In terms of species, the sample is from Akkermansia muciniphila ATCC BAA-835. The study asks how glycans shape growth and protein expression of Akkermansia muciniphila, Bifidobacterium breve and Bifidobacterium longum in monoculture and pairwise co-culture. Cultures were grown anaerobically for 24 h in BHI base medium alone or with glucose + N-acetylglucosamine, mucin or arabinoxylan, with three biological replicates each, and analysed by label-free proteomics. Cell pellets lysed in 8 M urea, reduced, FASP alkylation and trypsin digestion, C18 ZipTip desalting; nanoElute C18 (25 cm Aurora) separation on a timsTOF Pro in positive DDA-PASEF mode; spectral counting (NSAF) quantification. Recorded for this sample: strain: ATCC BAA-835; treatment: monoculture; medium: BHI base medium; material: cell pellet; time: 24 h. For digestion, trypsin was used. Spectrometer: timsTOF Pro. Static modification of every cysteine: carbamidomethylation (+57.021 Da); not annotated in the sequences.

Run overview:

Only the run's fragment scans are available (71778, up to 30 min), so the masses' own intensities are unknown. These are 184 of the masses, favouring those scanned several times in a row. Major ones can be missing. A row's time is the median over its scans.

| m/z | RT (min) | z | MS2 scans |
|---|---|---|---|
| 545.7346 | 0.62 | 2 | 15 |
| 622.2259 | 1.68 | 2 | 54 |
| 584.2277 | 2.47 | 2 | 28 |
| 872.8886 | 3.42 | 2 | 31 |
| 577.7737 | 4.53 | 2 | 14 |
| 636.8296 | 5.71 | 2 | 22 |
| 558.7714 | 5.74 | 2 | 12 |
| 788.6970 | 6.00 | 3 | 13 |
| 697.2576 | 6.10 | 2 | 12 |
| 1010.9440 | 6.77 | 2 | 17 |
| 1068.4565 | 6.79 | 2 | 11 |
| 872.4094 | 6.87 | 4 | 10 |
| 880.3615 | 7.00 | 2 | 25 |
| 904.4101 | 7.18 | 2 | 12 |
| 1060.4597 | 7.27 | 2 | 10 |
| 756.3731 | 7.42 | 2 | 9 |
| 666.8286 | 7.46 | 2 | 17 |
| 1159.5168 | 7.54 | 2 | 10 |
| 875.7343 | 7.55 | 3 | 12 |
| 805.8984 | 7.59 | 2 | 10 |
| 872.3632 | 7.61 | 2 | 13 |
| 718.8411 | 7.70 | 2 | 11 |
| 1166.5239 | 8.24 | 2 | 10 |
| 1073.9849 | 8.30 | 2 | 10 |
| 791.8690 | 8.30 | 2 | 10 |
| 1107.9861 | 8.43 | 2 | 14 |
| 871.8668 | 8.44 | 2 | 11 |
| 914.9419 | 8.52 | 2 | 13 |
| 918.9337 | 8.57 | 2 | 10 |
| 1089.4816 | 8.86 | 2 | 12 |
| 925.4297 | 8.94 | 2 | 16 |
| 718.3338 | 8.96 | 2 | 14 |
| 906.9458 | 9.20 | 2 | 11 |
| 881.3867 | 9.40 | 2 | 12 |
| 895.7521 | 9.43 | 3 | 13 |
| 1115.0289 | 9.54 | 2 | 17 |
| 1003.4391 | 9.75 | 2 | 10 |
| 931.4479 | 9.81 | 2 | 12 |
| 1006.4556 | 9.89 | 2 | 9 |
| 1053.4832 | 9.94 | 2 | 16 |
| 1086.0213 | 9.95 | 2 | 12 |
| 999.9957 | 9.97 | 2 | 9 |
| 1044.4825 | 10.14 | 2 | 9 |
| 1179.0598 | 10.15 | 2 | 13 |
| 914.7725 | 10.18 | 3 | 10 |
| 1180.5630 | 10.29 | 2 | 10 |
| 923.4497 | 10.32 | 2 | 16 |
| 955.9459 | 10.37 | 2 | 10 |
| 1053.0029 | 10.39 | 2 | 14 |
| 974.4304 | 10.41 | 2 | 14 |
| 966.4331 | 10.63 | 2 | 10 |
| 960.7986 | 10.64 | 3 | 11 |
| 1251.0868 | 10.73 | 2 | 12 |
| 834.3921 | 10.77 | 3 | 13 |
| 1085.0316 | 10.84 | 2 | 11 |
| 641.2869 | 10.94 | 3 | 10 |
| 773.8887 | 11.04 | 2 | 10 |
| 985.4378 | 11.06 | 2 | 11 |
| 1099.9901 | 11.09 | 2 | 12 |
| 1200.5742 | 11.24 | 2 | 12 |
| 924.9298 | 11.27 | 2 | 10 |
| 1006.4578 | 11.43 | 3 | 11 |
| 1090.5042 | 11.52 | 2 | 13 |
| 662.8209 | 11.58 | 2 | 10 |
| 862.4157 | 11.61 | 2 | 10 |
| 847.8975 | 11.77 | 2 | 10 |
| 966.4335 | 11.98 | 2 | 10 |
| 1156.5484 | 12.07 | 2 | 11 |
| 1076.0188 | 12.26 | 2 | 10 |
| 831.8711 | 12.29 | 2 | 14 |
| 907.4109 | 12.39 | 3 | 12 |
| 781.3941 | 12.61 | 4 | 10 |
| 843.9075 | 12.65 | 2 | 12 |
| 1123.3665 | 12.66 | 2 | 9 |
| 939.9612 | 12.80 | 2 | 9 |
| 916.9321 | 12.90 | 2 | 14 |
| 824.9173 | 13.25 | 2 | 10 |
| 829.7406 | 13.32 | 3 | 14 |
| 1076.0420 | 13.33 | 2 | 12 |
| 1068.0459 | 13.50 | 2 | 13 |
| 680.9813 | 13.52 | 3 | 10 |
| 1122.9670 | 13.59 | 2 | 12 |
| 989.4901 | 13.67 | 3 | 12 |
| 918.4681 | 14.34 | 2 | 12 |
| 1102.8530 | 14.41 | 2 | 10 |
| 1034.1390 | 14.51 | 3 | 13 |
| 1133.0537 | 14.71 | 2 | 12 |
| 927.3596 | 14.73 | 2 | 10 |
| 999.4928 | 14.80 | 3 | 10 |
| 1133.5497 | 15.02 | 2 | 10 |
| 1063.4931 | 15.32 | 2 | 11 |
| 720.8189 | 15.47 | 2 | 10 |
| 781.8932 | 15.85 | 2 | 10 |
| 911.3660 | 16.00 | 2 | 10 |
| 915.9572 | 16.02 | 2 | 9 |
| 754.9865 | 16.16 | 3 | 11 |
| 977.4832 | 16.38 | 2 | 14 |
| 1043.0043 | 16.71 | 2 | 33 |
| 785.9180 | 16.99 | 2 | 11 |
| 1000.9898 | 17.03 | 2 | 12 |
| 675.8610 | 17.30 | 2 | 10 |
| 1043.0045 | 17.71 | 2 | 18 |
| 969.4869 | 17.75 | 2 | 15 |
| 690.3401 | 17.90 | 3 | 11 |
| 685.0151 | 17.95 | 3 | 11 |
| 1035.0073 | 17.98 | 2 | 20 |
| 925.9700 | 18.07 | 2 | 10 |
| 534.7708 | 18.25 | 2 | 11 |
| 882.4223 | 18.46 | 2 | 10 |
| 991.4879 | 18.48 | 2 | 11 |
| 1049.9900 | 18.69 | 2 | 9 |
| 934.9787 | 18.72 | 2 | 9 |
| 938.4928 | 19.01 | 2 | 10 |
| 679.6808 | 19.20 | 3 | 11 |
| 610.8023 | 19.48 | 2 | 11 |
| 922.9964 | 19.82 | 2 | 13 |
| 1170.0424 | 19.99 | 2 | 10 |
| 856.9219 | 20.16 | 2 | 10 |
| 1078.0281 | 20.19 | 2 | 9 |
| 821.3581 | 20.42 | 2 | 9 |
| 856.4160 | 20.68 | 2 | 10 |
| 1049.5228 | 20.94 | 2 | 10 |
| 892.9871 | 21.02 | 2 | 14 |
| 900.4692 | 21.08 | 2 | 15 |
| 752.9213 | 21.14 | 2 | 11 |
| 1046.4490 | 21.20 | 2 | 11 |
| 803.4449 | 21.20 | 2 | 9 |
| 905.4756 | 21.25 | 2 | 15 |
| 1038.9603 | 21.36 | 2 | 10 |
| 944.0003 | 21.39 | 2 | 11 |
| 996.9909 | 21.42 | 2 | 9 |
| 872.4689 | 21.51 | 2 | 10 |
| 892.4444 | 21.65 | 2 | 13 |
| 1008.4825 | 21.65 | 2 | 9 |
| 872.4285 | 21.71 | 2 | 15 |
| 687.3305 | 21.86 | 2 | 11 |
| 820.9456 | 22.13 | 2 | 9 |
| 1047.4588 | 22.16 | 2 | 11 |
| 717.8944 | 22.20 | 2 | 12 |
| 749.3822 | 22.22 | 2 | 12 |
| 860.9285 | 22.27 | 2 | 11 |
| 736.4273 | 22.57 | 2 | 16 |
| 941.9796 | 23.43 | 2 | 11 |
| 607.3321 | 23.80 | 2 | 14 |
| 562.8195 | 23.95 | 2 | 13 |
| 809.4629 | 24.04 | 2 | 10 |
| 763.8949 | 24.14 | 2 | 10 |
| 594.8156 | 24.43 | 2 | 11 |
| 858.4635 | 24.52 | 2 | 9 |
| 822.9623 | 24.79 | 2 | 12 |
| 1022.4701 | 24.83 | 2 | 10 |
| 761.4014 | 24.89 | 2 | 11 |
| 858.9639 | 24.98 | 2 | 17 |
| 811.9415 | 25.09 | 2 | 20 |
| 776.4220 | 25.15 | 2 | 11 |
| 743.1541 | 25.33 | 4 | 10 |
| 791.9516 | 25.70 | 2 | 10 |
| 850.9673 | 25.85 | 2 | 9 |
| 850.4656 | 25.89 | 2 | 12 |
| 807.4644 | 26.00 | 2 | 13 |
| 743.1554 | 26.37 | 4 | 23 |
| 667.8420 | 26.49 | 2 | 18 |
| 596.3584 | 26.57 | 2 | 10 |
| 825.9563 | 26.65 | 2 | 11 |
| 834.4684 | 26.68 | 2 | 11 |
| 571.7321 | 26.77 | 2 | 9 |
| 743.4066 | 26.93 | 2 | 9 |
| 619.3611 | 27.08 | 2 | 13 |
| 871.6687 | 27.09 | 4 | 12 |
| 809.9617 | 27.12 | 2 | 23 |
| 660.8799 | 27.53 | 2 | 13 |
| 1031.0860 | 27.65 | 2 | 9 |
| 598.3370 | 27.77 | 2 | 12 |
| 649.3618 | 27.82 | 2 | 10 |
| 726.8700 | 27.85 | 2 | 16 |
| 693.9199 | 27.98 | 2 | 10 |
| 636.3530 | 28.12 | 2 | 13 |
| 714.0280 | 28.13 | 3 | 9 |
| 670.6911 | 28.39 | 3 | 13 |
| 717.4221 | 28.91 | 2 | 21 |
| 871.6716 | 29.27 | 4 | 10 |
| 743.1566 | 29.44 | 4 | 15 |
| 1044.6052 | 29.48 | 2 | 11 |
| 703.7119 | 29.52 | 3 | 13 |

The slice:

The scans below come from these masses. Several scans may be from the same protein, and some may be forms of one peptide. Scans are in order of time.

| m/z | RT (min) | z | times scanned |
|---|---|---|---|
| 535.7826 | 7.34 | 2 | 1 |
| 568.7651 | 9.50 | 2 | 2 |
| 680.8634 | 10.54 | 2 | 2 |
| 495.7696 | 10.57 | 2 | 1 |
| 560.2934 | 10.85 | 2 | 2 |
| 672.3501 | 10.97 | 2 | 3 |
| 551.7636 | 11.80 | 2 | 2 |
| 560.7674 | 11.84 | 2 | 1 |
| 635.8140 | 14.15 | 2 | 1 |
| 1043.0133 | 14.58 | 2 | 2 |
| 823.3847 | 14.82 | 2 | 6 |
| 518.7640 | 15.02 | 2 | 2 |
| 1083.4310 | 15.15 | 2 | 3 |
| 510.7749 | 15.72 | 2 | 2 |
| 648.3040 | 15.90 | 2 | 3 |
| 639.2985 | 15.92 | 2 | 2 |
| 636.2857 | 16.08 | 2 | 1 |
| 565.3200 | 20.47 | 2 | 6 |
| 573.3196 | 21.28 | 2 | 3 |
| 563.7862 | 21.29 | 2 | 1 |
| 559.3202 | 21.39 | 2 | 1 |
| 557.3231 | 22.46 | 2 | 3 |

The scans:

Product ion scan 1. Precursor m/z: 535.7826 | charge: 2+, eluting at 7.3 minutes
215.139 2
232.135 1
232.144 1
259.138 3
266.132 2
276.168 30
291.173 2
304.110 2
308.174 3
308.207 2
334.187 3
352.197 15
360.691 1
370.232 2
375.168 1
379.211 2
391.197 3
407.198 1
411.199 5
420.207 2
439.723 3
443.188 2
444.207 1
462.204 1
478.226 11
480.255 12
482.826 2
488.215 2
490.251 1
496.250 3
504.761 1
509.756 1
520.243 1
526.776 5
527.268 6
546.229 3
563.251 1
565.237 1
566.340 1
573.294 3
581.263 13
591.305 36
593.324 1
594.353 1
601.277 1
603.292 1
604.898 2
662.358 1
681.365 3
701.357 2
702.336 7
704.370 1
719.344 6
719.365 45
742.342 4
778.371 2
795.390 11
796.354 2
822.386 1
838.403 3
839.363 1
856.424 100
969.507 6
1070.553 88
Best match: TIHQISDTR
Match confidence: confident, 99%
Other candidates: -
From: Glycosyl transferase family 2 (Amuc_1582, B2ULL5)
Matched peaks: 215.139 b2, 259.138 y2-NH3, 276.168 y2, 334.187 b3-H2O, 352.197 b3, 391.197 y3, 420.207 y7-NH3 2+, 439.723 b8-H2O 2+, 444.207 internal-QISD, 478.226 y4, 480.255 b4, 526.776 precursor-H2O 2+, 527.268 precursor-NH3 2+, 573.294 y5-H2O, 591.305 y5, 662.358 b6-H2O, 701.357 y6-H2O, 702.336 y6-NH3, 719.365 y6, 778.371 b7-NH3, 795.390 b7, 838.403 y7-H2O, 856.424 y7, 969.507 y8, 1070.553 precursor

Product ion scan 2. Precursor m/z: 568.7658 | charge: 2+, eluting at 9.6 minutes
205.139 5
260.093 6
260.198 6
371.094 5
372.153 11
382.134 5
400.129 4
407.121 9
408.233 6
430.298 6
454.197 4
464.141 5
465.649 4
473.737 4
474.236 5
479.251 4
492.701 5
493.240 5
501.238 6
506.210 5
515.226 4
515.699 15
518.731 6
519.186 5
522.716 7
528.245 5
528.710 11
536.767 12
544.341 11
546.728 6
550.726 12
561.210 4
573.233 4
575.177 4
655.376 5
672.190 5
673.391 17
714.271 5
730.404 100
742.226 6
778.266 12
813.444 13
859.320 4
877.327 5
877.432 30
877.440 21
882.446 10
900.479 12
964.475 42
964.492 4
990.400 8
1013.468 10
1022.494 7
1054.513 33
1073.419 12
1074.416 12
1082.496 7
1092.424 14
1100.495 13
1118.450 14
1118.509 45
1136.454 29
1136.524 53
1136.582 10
Best match: DGSM[Oxidation]GENAVLK
Match confidence: confident, 99%
Other candidates: -
From: 2,3-bisphosphoglycerate-independent phosphoglycerate mutase (gpmI, B2UMU5)
Matched peaks: 260.093 b3, 260.198 y2, 407.121 b4, 430.298 y4, 464.141 b5, 473.737 y9-H2O 2+, 474.236 y9-NH3 2+, 536.767 precursor-CH4SO 2+, 544.341 y5, 575.177 b6-H2O, 655.376 y6-H2O, 673.391 y6, 714.271 b8-CH4SO, 730.404 y7, 778.266 b8, 813.444 y8-CH4SO, 859.320 b9-H2O, 877.327 b9, 877.440 y8, 900.479 y9-CH4SO, 964.475 y9, 1136.524 precursor

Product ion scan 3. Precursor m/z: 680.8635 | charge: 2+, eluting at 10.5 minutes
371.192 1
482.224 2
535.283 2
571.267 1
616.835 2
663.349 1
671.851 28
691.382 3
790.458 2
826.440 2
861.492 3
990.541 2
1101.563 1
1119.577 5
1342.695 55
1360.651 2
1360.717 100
Best match: QLEEAVRPYGAK
Match confidence: confident, 99%
Other candidates: -
From: 2,3-bisphosphoglycerate-independent phosphoglycerate mutase (gpmI, B2UMU5)
Matched peaks: 371.192 b3, 482.224 b4-H2O, 535.283 y5, 571.267 b5, 616.835 y11 2+, 671.851 precursor-H2O 2+, 691.382 y6, 790.458 y7, 826.440 b7, 861.492 y8, 990.541 y9, 1101.563 y10-H2O, 1119.577 y10, 1360.717 precursor

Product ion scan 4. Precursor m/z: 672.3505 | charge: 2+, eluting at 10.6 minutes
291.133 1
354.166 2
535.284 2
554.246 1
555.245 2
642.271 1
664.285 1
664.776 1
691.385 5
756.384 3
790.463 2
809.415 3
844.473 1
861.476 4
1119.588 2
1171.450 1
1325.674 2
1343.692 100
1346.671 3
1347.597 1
Against scan 3, the neutral mass is about 17.03 Da lighter. The peaks in common include scan 3's y5, y6, y7 and y10. Shifted by that mass: that scan's b3 to 354.166, b5 to 554.246, b7 to 809.415.
Best match: [Gln->pyro-Glu]-QLEEAVRPYGAK
Match confidence: probable, 90%
Other candidates: -
From: 2,3-bisphosphoglycerate-independent phosphoglycerate mutase (gpmI, B2UMU5)
Matched peaks: 354.166 b3, 535.284 y5, 554.246 b5, 691.385 y6, 790.463 y7, 809.415 b7, 844.473 y8-NH3, 1119.588 y10, 1343.692 precursor

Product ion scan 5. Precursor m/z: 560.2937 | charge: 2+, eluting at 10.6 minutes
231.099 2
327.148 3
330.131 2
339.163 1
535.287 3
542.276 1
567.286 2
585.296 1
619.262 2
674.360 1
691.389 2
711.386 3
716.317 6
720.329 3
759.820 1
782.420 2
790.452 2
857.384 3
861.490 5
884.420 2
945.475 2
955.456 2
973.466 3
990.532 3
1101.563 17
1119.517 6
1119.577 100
Against scan 3, the neutral mass is about 241.14 Da lighter. The peaks in common include scan 3's y5, y6, y7, y8 and y9. Moved by the same mass: scan 3's b5 to 330.131 (b3 here), b7 to 585.296 (b5 here).
Best match: EEAVRPYGAK
Match confidence: confident, 99%
Other candidates: -
From: 2,3-bisphosphoglycerate-independent phosphoglycerate mutase (gpmI, B2UMU5)
Matched peaks: 231.099 a2, 330.131 b3, 535.287 y5, 567.286 b5-H2O, 585.296 b5, 674.360 y6-NH3, 691.389 y6, 790.452 y7, 861.490 y8, 884.420 b8-H2O, 945.475 a9, 955.456 b9-H2O, 973.466 b9, 990.532 y9, 1119.577 precursor

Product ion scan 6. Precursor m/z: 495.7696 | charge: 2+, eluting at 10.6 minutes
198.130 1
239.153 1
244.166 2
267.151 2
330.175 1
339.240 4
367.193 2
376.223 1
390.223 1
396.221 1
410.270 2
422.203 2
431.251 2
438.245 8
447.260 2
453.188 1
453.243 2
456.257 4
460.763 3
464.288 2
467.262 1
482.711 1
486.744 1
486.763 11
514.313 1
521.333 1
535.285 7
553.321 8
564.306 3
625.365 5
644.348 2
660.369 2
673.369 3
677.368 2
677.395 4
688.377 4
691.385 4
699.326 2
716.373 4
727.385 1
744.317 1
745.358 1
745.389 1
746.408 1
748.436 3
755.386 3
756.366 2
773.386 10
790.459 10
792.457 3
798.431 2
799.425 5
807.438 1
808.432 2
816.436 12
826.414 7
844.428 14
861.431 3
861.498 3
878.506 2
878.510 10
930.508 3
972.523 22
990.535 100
Against scan 5, this peptide measures about 129.05 Da lighter. Recurring here: scan 5's y5, y6, y7 and y8. Shifted by that mass: scan 5's b5 to 456.257 (b4 here), b9 to 844.428 (b8 here).
Best match: EAVRPYGAK
Match confidence: confident, 99%
Other candidates: -
From: 2,3-bisphosphoglycerate-independent phosphoglycerate mutase (gpmI, B2UMU5)
Matched peaks: 431.251 y8 2+, 438.245 b4-H2O, 456.257 b4, 486.763 precursor-H2O 2+, 535.285 y5, 688.377 a6, 691.385 y6, 716.373 b6, 755.386 b7-H2O, 756.366 b7-NH3, 773.386 b7, 790.459 y7, 816.436 a8, 826.414 b8-H2O, 844.428 b8, 861.498 y8, 990.535 precursor

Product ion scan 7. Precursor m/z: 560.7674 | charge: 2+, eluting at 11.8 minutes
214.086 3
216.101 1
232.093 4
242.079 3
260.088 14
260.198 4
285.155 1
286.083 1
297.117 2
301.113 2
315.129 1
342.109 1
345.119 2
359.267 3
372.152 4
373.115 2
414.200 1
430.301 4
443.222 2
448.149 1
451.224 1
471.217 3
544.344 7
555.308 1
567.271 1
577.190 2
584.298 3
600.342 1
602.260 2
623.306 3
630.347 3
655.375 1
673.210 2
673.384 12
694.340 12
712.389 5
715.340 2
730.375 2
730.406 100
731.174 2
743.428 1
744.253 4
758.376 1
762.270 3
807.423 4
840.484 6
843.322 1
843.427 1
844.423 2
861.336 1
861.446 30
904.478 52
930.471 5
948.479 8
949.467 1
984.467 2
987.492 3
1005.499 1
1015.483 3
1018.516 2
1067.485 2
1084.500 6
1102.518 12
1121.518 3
Relative to scan 2, this peptide measures about 16.00 Da lighter. The peaks in common include scan 2's b3, y2, y4, y5, y6 and y7. Shifted by that mass: scan 2's b5 to 448.149, b8 to 762.270, b9 to 861.336, y8 to 861.446, y9 to 948.479.
Best match: DGSMGENAVLK
Match confidence: confident, 99%
Other candidates: -
From: 2,3-bisphosphoglycerate-independent phosphoglycerate mutase (gpmI, B2UMU5)
Matched peaks: 232.093 a3, 242.079 b3-H2O, 260.088 b3, 260.198 y2, 285.155 internal-NAV, 297.117 internal-ENA-H2O, 301.113 internal-GEN, 315.129 internal-ENA, 359.267 y3, 372.152 internal-GENA, 373.115 b4-H2O, 414.200 internal-ENAV, 430.301 y4, 448.149 b5, 544.344 y5, 577.190 b6, 655.375 y6-H2O, 673.384 y6, 712.389 y7-H2O, 730.406 y7, 744.253 b8-H2O, 762.270 b8, 843.322 b9-H2O, 844.423 y8-NH3, 861.336 b9, 861.446 y8, 930.471 y9-H2O, 948.479 y9, 987.492 y10-H2O, 1005.499 y10
Likely interfering peptide: TNPIAM[Oxidation]DTIK (2+), giving 623.306 y5, 694.340 y6, 807.423 y7, 904.478 y8, 1018.516 y9

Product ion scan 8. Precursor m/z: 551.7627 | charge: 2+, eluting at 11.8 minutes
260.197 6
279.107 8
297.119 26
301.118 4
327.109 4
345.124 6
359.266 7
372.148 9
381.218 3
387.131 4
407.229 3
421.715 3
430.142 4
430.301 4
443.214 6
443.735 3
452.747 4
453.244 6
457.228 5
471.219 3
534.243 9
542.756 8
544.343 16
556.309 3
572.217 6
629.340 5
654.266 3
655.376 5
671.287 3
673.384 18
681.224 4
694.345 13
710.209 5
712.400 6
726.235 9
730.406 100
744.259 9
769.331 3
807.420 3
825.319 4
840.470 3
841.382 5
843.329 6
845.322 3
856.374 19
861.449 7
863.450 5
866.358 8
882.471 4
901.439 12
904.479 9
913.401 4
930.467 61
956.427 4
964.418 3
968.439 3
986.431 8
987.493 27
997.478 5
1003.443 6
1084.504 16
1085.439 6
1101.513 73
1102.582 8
Against scan 7, the neutral mass is about 18.01 Da lighter. Recurring here: that scan's y2, y3, y4, y5, y6, y7 and y8. Moved by the same mass: scan 7's b5 to 430.142, b8 to 744.259, b9 to 843.329, y9 to 930.467, y10 to 987.493.
Best match: DGS[Dehydrated]MGENAVLK
Match confidence: probable, 85%
Other candidates: -
From: 2,3-bisphosphoglycerate-independent phosphoglycerate mutase (gpmI, B2UMU5)
Matched peaks: 260.197 y2, 359.266 y3, 387.131 internal-S[Dehydrated]MGE, 430.142 b5, 430.301 y4, 457.228 y9-NH3 2+, 542.756 precursor-H2O 2+, 544.343 y5, 655.376 y6-H2O, 673.384 y6, 712.400 y7-H2O, 730.406 y7, 744.259 b8, 825.319 b9-H2O, 843.329 b9, 861.449 y8, 930.467 y9, 956.427 b10, 987.493 y10

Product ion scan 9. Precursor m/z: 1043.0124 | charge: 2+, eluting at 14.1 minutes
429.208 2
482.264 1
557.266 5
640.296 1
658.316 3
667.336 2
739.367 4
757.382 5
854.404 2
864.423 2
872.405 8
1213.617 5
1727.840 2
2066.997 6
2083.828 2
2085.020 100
Best match: DWKEIISIMSTNIDYEK
Match confidence: possible, 55%
Other candidates: -
From: Serine/threonine protein kinase (CXT95_06700, A0AAX0WKC8), if the peptide is right
Matched peaks: 667.336 y5, 757.382 b13-H2O 2+, 864.423 y7-H2O, 2085.020 precursor

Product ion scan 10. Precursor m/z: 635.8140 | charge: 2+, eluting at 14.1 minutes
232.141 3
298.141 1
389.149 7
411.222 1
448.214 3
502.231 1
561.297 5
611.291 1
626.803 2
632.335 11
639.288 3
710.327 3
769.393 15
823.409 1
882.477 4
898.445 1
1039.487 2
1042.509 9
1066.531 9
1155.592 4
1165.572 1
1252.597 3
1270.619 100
Best match: DICIHAITDGR
Match confidence: confident, 99%
Other candidates: -
From: 2,3-bisphosphoglycerate-independent phosphoglycerate mutase (gpmI, B2UMU5)
Matched peaks: 232.141 y2, 389.149 b3, 448.214 y4, 502.231 b4, 561.297 y5, 626.803 precursor-H2O 2+, 632.335 y6, 639.288 b5, 710.327 b6, 769.393 y7, 823.409 b7, 882.477 y8, 1039.487 b9, 1042.509 y9, 1155.592 y10, 1270.619 precursor

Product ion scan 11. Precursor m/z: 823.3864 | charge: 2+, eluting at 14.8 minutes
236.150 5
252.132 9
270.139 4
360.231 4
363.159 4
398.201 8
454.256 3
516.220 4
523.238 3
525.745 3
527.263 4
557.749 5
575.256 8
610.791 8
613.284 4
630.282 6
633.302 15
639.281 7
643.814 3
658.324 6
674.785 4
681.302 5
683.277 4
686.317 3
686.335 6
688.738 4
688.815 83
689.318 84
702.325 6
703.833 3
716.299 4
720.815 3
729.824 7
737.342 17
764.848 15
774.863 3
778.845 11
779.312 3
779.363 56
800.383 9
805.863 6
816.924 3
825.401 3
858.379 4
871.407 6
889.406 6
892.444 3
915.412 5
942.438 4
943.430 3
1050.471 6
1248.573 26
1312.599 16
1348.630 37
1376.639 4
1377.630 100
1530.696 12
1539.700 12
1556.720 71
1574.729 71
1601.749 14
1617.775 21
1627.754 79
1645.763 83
Best match: no confident match

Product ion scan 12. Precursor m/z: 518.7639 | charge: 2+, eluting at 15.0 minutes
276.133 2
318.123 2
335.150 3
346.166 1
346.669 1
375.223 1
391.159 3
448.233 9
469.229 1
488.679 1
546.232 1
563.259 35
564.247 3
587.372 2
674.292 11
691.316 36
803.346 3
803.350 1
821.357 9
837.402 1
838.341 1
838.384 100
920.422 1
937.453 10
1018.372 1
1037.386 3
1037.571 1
Best match: VVFQDLCR
Match confidence: confident, 99%
Other candidates: -
From: 2,3-bisphosphoglycerate-independent phosphoglycerate mutase (gpmI, B2UMU5)
Matched peaks: 276.133 internal-FQ, 318.123 y2-NH3, 335.150 y2, 346.166 y5 2+, 391.159 internal-FQD, 448.233 y3, 469.229 y7 2+, 546.232 y4-NH3, 563.259 y4, 674.292 y5-NH3, 691.316 y5, 821.357 y6-NH3, 838.384 y6, 920.422 y7-NH3, 937.453 y7

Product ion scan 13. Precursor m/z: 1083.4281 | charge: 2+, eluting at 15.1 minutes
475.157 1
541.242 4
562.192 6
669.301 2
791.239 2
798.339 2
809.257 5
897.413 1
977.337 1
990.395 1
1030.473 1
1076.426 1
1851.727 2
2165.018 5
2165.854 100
Best match: GEQCSCSPAEYVEQCYAK
Match confidence: confident, 99%
Other candidates: -
From: 2,3-bisphosphoglycerate-independent phosphoglycerate mutase (gpmI, B2UMU5)
Matched peaks: 475.157 b4, 541.242 y4, 562.192 b5, 669.301 y5, 791.239 b7-H2O, 798.339 y6, 809.257 b7, 897.413 y7, 977.337 b9, 990.395 y16 2+, 1851.727 y15, 2165.854 precursor

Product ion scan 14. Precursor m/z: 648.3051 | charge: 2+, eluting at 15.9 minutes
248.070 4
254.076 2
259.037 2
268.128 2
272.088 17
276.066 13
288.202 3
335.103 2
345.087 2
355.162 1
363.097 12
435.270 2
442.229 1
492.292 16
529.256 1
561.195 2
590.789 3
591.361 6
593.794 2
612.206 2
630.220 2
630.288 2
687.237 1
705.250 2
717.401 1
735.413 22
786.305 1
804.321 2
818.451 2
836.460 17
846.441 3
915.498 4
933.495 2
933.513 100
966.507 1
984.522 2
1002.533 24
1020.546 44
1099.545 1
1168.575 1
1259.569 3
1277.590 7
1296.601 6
Best match: DCSPTSGVGFIR
Match confidence: confident, 99%
Other candidates: -
From: 2,3-bisphosphoglycerate-independent phosphoglycerate mutase (gpmI, B2UMU5)
Matched peaks: 248.070 a2, 276.066 b2, 288.202 y2, 335.103 a3, 345.087 b3-H2O, 363.097 b3, 435.270 y3, 442.229 internal-PTSGV, 492.292 y4, 561.195 b5, 590.789 y11 2+, 591.361 y5, 630.220 b6-H2O, 687.237 b7-H2O, 705.250 b7, 717.401 y7-H2O, 735.413 y7, 786.305 b8-H2O, 804.321 b8, 818.451 y8-H2O, 836.460 y8, 915.498 y9-H2O, 933.513 y9, 1002.533 y10-H2O, 1020.546 y10

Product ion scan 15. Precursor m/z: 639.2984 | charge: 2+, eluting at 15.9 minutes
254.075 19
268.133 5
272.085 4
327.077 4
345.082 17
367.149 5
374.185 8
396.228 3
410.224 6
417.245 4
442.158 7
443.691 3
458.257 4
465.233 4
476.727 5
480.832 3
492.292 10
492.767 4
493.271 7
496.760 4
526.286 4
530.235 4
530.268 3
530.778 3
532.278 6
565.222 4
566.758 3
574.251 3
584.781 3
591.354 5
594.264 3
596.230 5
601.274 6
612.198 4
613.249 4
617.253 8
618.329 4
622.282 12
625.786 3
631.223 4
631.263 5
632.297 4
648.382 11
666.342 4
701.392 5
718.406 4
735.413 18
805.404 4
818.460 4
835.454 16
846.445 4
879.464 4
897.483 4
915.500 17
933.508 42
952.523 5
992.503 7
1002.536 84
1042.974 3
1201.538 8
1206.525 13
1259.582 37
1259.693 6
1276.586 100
Against scan 14, the neutral mass is about 18.01 Da lighter. The peaks in common include scan 14's y4, y5 and y7. Shifted by that mass: scan 14's y8 to 818.460, y9 to 915.500, y10 to 1002.536.
Best match: DCSPT[Dehydrated]SGVGFIR
Match confidence: possible, 60%
Other candidates: DCS[Dehydrated]PTSGVGFIR, unlikely, 30%
The doubt is over which residue is modified.
From: 2,3-bisphosphoglycerate-independent phosphoglycerate mutase (gpmI, B2UMU5)
Matched peaks, assuming the first: 345.082 b3-H2O, 458.257 y9 2+, 492.292 y4, 492.767 y10-H2O 2+, 591.354 y5, 612.198 b6-H2O, 648.382 y6, 735.413 y7, 818.460 y8, 897.483 y9-H2O, 915.500 y9, 1002.536 y10

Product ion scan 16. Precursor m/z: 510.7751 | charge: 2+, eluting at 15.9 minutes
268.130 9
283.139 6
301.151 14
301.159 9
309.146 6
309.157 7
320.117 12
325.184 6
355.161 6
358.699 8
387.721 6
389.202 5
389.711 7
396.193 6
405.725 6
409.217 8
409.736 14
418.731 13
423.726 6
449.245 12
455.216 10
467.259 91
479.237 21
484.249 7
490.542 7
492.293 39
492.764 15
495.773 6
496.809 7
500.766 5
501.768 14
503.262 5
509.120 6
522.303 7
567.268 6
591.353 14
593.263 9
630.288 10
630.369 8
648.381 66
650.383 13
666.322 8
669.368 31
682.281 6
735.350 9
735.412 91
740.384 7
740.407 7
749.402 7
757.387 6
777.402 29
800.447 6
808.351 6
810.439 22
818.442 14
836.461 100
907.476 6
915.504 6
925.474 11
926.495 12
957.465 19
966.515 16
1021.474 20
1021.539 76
Against scan 14, this peptide measures about 275.06 Da lighter. Recurring here: that scan's y4, y5, y7 and y8.
Best match: SPTSGVGFIR
Match confidence: confident, 99%
Other candidates: -
From: 2,3-bisphosphoglycerate-independent phosphoglycerate mutase (gpmI, B2UMU5)
Matched peaks: 268.130 b3-H2O, 301.151 internal-SGVG, 355.161 b4-H2O, 409.736 y8-H2O 2+, 418.731 y8 2+, 467.259 y9 2+, 492.293 y4, 501.768 precursor-H2O 2+, 591.353 y5, 648.381 y6, 735.412 y7, 818.442 y8-H2O, 836.461 y8, 915.504 y9-H2O

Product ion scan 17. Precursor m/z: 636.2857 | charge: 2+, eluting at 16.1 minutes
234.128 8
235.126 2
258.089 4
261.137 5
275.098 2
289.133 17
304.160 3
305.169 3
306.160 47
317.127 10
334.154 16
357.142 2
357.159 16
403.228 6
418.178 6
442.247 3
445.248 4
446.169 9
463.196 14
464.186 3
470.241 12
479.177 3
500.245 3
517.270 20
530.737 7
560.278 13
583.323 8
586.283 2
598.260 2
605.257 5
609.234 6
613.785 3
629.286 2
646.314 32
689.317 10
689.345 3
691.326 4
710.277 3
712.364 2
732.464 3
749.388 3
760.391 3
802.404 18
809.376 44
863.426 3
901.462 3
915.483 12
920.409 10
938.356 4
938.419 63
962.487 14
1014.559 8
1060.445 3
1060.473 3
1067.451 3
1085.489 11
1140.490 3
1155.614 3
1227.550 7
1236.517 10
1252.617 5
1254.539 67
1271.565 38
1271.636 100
Best match: WFEYENVER
Match confidence: confident, 99%
Other candidates: -
From: Glycosyl transferase family 2 (Amuc_1582, B2ULL5)
Matched peaks: 304.160 y2, 306.160 a2, 334.154 b2, 403.228 y3, 463.196 b3, 500.245 y4-NH3, 517.270 y4, 629.286 y5-NH3, 646.314 y5, 809.376 y6, 920.409 y7-H2O, 938.419 y7, 1085.489 y8, 1271.565 precursor

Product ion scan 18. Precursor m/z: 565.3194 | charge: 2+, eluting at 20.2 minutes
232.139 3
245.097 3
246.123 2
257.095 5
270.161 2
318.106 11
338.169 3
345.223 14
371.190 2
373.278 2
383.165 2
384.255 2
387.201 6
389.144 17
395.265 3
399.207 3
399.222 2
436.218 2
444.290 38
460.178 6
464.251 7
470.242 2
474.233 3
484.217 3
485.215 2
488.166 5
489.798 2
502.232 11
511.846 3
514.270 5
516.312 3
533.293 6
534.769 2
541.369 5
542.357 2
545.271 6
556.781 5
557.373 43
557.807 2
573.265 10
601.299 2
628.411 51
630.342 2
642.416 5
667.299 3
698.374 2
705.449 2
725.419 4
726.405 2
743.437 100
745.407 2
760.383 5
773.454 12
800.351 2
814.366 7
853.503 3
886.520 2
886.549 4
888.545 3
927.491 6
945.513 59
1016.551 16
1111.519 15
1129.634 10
Best match: LAW[Oxidation]DAIVLGR
Match confidence: probable, 90%
Other candidates: -
From: 2,3-bisphosphoglycerate-independent phosphoglycerate mutase (gpmI, B2UMU5)
Matched peaks: 232.139 y2, 318.106 internal-W[Oxidation]D, 345.223 y3, 387.201 b3, 389.144 internal-AW[Oxidation]D, 399.222 internal-DAIV, 444.290 y4, 460.178 internal-AW[Oxidation]DA, 464.251 y8-H2O 2+, 474.233 a4, 484.217 b4-H2O, 502.232 b4, 545.271 a5, 557.373 y5, 573.265 b5, 628.411 y6, 726.405 y7-NH3, 743.437 y7, 927.491 y8-H2O, 945.513 y8, 1016.551 y9, 1129.634 precursor

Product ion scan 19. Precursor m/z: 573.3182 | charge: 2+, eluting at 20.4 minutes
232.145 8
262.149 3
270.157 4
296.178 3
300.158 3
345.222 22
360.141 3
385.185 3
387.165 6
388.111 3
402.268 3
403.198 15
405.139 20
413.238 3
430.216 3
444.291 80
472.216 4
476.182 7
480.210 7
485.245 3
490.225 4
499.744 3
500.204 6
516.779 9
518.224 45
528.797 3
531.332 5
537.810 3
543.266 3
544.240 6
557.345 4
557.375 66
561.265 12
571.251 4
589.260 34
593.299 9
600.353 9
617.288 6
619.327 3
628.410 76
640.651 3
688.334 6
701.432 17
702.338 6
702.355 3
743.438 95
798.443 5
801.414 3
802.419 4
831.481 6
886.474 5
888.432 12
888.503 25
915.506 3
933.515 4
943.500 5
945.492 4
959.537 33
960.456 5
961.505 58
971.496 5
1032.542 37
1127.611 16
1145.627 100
Compared with scan 18, the neutral mass is about 16.00 Da heavier. The peaks in common include scan 18's y3, y4, y5, y6 and y7. Shifted by that mass: scan 18's b3 to 403.198, b4 to 518.224, b5 to 589.260, y8 to 961.505, y9 to 1032.542.
Best match: LAW[Dioxidation]DAIVLGR
Match confidence: probable, 90%
Other candidates: -
From: 2,3-bisphosphoglycerate-independent phosphoglycerate mutase (gpmI, B2UMU5)
Matched peaks: 345.222 y3, 385.185 b3-H2O, 403.198 b3, 405.139 internal-AW[Dioxidation]D, 444.291 y4, 490.225 a4, 500.204 b4-H2O, 516.779 y9 2+, 518.224 b4, 557.375 y5, 561.265 a5, 571.251 b5-H2O, 589.260 b5, 628.410 y6, 702.338 b6, 743.438 y7, 801.414 b7, 943.500 y8-H2O, 961.505 y8, 1032.542 y9, 1145.627 precursor

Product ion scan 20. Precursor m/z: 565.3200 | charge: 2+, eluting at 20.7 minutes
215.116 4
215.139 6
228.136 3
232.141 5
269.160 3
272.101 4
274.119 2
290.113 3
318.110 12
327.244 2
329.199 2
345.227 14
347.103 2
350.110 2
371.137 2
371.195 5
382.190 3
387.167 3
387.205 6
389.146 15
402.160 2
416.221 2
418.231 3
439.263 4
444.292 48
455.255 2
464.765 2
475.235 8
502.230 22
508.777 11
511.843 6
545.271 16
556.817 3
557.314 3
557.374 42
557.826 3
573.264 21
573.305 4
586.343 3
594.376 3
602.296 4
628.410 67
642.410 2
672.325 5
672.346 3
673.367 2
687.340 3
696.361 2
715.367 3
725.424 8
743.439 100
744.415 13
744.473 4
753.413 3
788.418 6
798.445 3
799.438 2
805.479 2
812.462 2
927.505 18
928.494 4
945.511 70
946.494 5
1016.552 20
The same precursor as scan 18. The peaks in common include scan 18's y2, y3, y4, y5, y6, y7, y8 and y9.
Best match: LAW[Oxidation]DAIVLGR
Match confidence: probable, 90%
Other candidates: -
From: 2,3-bisphosphoglycerate-independent phosphoglycerate mutase (gpmI, B2UMU5)
Matched peaks: 215.116 y2-NH3, 232.141 y2, 274.119 internal-AW[Oxidation], 290.113 internal-W[Oxidation]D-CO, 318.110 internal-W[Oxidation]D, 345.227 y3, 387.205 b3, 389.146 internal-AW[Oxidation]D, 444.292 y4, 502.230 b4, 508.777 y9 2+, 545.271 a5, 556.817 precursor-NH3 2+, 557.314 precursor-NH3 2+ iso1, 557.374 y5, 573.264 b5, 628.410 y6, 725.424 y7-H2O, 743.439 y7, 927.505 y8-H2O, 928.494 y8-NH3, 945.511 y8, 1016.552 y9

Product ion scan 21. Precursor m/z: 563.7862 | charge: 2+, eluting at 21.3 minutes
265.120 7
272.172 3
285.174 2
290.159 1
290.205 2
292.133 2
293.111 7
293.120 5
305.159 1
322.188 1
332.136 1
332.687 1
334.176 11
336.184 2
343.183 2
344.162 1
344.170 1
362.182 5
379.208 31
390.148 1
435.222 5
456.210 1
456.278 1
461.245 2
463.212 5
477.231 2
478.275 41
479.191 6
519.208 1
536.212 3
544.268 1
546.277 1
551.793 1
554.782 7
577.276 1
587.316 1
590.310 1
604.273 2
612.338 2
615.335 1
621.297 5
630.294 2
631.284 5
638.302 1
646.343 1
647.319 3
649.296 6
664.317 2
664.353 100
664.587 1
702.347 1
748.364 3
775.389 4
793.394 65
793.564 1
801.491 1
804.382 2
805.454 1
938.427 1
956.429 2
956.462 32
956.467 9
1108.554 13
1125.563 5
Best match: GLYEWVGFR
Match confidence: confident, 99%
Other candidates: -
From: Glycosyl transferase family 2 (Amuc_1582, B2ULL5)
Matched peaks: 265.120 internal-YE-CO, 293.111 internal-YE, 305.159 y2-NH3, 322.188 y2, 332.687 y5 2+, 334.176 b3, 362.182 y3-NH3, 379.208 y3, 435.222 a4, 461.245 y4-NH3, 463.212 b4, 478.275 y4, 479.191 internal-YEW, 554.782 precursor-H2O 2+, 621.297 a5, 631.284 b5-H2O, 647.319 y5-NH3, 649.296 b5, 664.353 y5, 748.364 b6, 775.389 y6-H2O, 793.394 y6, 956.462 y7

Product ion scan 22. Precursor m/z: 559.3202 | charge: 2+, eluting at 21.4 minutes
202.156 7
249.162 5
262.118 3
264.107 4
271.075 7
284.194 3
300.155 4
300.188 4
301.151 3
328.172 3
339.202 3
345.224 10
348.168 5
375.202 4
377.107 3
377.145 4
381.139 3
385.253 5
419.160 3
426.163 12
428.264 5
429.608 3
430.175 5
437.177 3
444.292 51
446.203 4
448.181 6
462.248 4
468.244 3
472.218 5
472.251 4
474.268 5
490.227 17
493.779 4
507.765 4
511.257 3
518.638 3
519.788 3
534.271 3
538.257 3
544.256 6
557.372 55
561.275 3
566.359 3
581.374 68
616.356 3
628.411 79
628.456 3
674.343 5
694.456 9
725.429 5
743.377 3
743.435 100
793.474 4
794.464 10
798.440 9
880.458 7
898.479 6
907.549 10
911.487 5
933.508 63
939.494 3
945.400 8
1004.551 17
Compared with scan 18, the neutral mass is about 12.00 Da lighter. Shared peaks include that scan's y3, y4, y5, y6 and y7. Shifted by that mass: scan 18's b3 to 375.202, b4 to 490.227, b5 to 561.275, y8 to 933.508, y9 to 1004.551.
Best match: LAW[Trp->Kynurenin]DAIVLGR
Match confidence: probable, 90%
Other candidates: -
From: 2,3-bisphosphoglycerate-independent phosphoglycerate mutase (gpmI, B2UMU5)
Matched peaks: 262.118 internal-AW[Trp->Kynurenin], 284.194 internal-AIV, 300.155 internal-DAI, 345.224 y3, 375.202 b3, 377.145 internal-AW[Trp->Kynurenin]D, 444.292 y4, 448.181 internal-AW[Trp->Kynurenin]DA, 472.218 b4-H2O, 490.227 b4, 493.779 y9-H2O 2+, 557.372 y5, 561.275 b5, 628.411 y6, 674.343 b6, 725.429 y7-H2O, 743.435 y7, 933.508 y8, 1004.551 y9

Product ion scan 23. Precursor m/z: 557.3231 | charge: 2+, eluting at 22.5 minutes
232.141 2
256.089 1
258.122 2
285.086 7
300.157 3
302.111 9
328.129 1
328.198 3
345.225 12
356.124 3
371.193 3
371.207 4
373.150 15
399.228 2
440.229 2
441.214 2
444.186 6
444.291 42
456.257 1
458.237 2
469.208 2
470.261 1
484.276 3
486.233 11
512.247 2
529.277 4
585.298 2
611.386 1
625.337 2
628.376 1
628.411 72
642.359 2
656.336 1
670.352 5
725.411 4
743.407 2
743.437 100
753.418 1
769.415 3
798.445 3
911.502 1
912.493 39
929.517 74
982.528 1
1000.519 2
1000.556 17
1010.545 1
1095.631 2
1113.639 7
Against scan 22, this peptide measures about 3.99 Da lighter. Shared peaks include scan 22's y3, y4, y6 and y7. Shifted by that mass: scan 22's b3 to 371.207, b4 to 486.233, b6 to 670.352, y8 to 929.517, y9 to 1000.556.
Best match: LAWDAIVLGR
Match confidence: confident, 99%
Other candidates: -
From: 2,3-bisphosphoglycerate-independent phosphoglycerate mutase (gpmI, B2UMU5)
Matched peaks: 232.141 y2, 258.122 internal-AW, 300.157 internal-DAI, 302.111 internal-WD, 328.198 y3-NH3, 345.225 y3, 371.207 b3, 373.150 internal-AWD, 444.186 internal-AWDA, 444.291 y4, 456.257 y8-H2O 2+, 458.237 a4, 486.233 b4, 611.386 y6-NH3, 628.411 y6, 642.359 a6, 670.352 b6, 743.437 y7, 769.415 b7, 911.502 y8-H2O, 912.493 y8-NH3, 929.517 y8, 1000.556 y9, 1113.639 precursor

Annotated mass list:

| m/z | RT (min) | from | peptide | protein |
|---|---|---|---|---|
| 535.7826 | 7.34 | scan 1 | TIHQISDTR | Glycosyl transferase family 2 (B2ULL5) |
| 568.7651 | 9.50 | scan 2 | DGSM[Oxidation]GENAVLK | gpmI |
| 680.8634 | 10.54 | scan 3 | QLEEAVRPYGAK | gpmI |
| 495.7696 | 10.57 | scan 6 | EAVRPYGAK | gpmI |
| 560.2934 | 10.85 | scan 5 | EEAVRPYGAK | gpmI |
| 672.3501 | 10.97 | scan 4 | [Gln->pyro-Glu]-QLEEAVRPYGAK | gpmI |
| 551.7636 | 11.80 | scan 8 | DGS[Dehydrated]MGENAVLK | gpmI |
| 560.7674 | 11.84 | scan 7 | DGSMGENAVLK | gpmI |
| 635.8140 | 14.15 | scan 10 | DICIHAITDGR | gpmI |
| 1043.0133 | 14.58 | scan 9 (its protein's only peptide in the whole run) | DWKEIISIMSTNIDYEK (uncertain) | Serine/threonine protein kinase (A0AAX0WKC8), if the peptide is right (rests on one peptide) |
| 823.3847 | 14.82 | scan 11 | unassigned | - |
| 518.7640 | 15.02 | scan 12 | VVFQDLCR | gpmI |
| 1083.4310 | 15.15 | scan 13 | GEQCSCSPAEYVEQCYAK | gpmI |
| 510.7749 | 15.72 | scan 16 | SPTSGVGFIR | gpmI |
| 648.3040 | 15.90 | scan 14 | DCSPTSGVGFIR | gpmI |
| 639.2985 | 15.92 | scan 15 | DCSPT[Dehydrated]SGVGFIR (site uncertain) | gpmI |
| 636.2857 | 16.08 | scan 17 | WFEYENVER | Glycosyl transferase family 2 (B2ULL5) |
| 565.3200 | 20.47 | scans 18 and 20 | LAW[Oxidation]DAIVLGR | gpmI |
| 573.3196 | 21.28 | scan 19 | LAW[Dioxidation]DAIVLGR | gpmI |
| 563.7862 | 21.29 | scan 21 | GLYEWVGFR | Glycosyl transferase family 2 (B2ULL5) |
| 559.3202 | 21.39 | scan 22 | LAW[Trp->Kynurenin]DAIVLGR | gpmI |
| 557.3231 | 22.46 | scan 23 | LAWDAIVLGR | gpmI |

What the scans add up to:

- Scans 1, 17 and 21: 3 peptides of Glycosyl transferase family 2 (Amuc_1582, B2ULL5). These scans cover residues 144-152, 183-191 and 194-202 of its 314 residues.
- Scans 2, 3, 4, 5, 6, 7, 8, 10, 12, 13, 14, 15, 16, 18, 19, 20, 22 and 23: 10 peptides of 2,3-bisphosphoglycerate-independent phosphoglycerate mutase (gpmI, B2UMU5). These scans cover residues 81-88, 95-105, 148-182 and 204-231 of its 514 residues.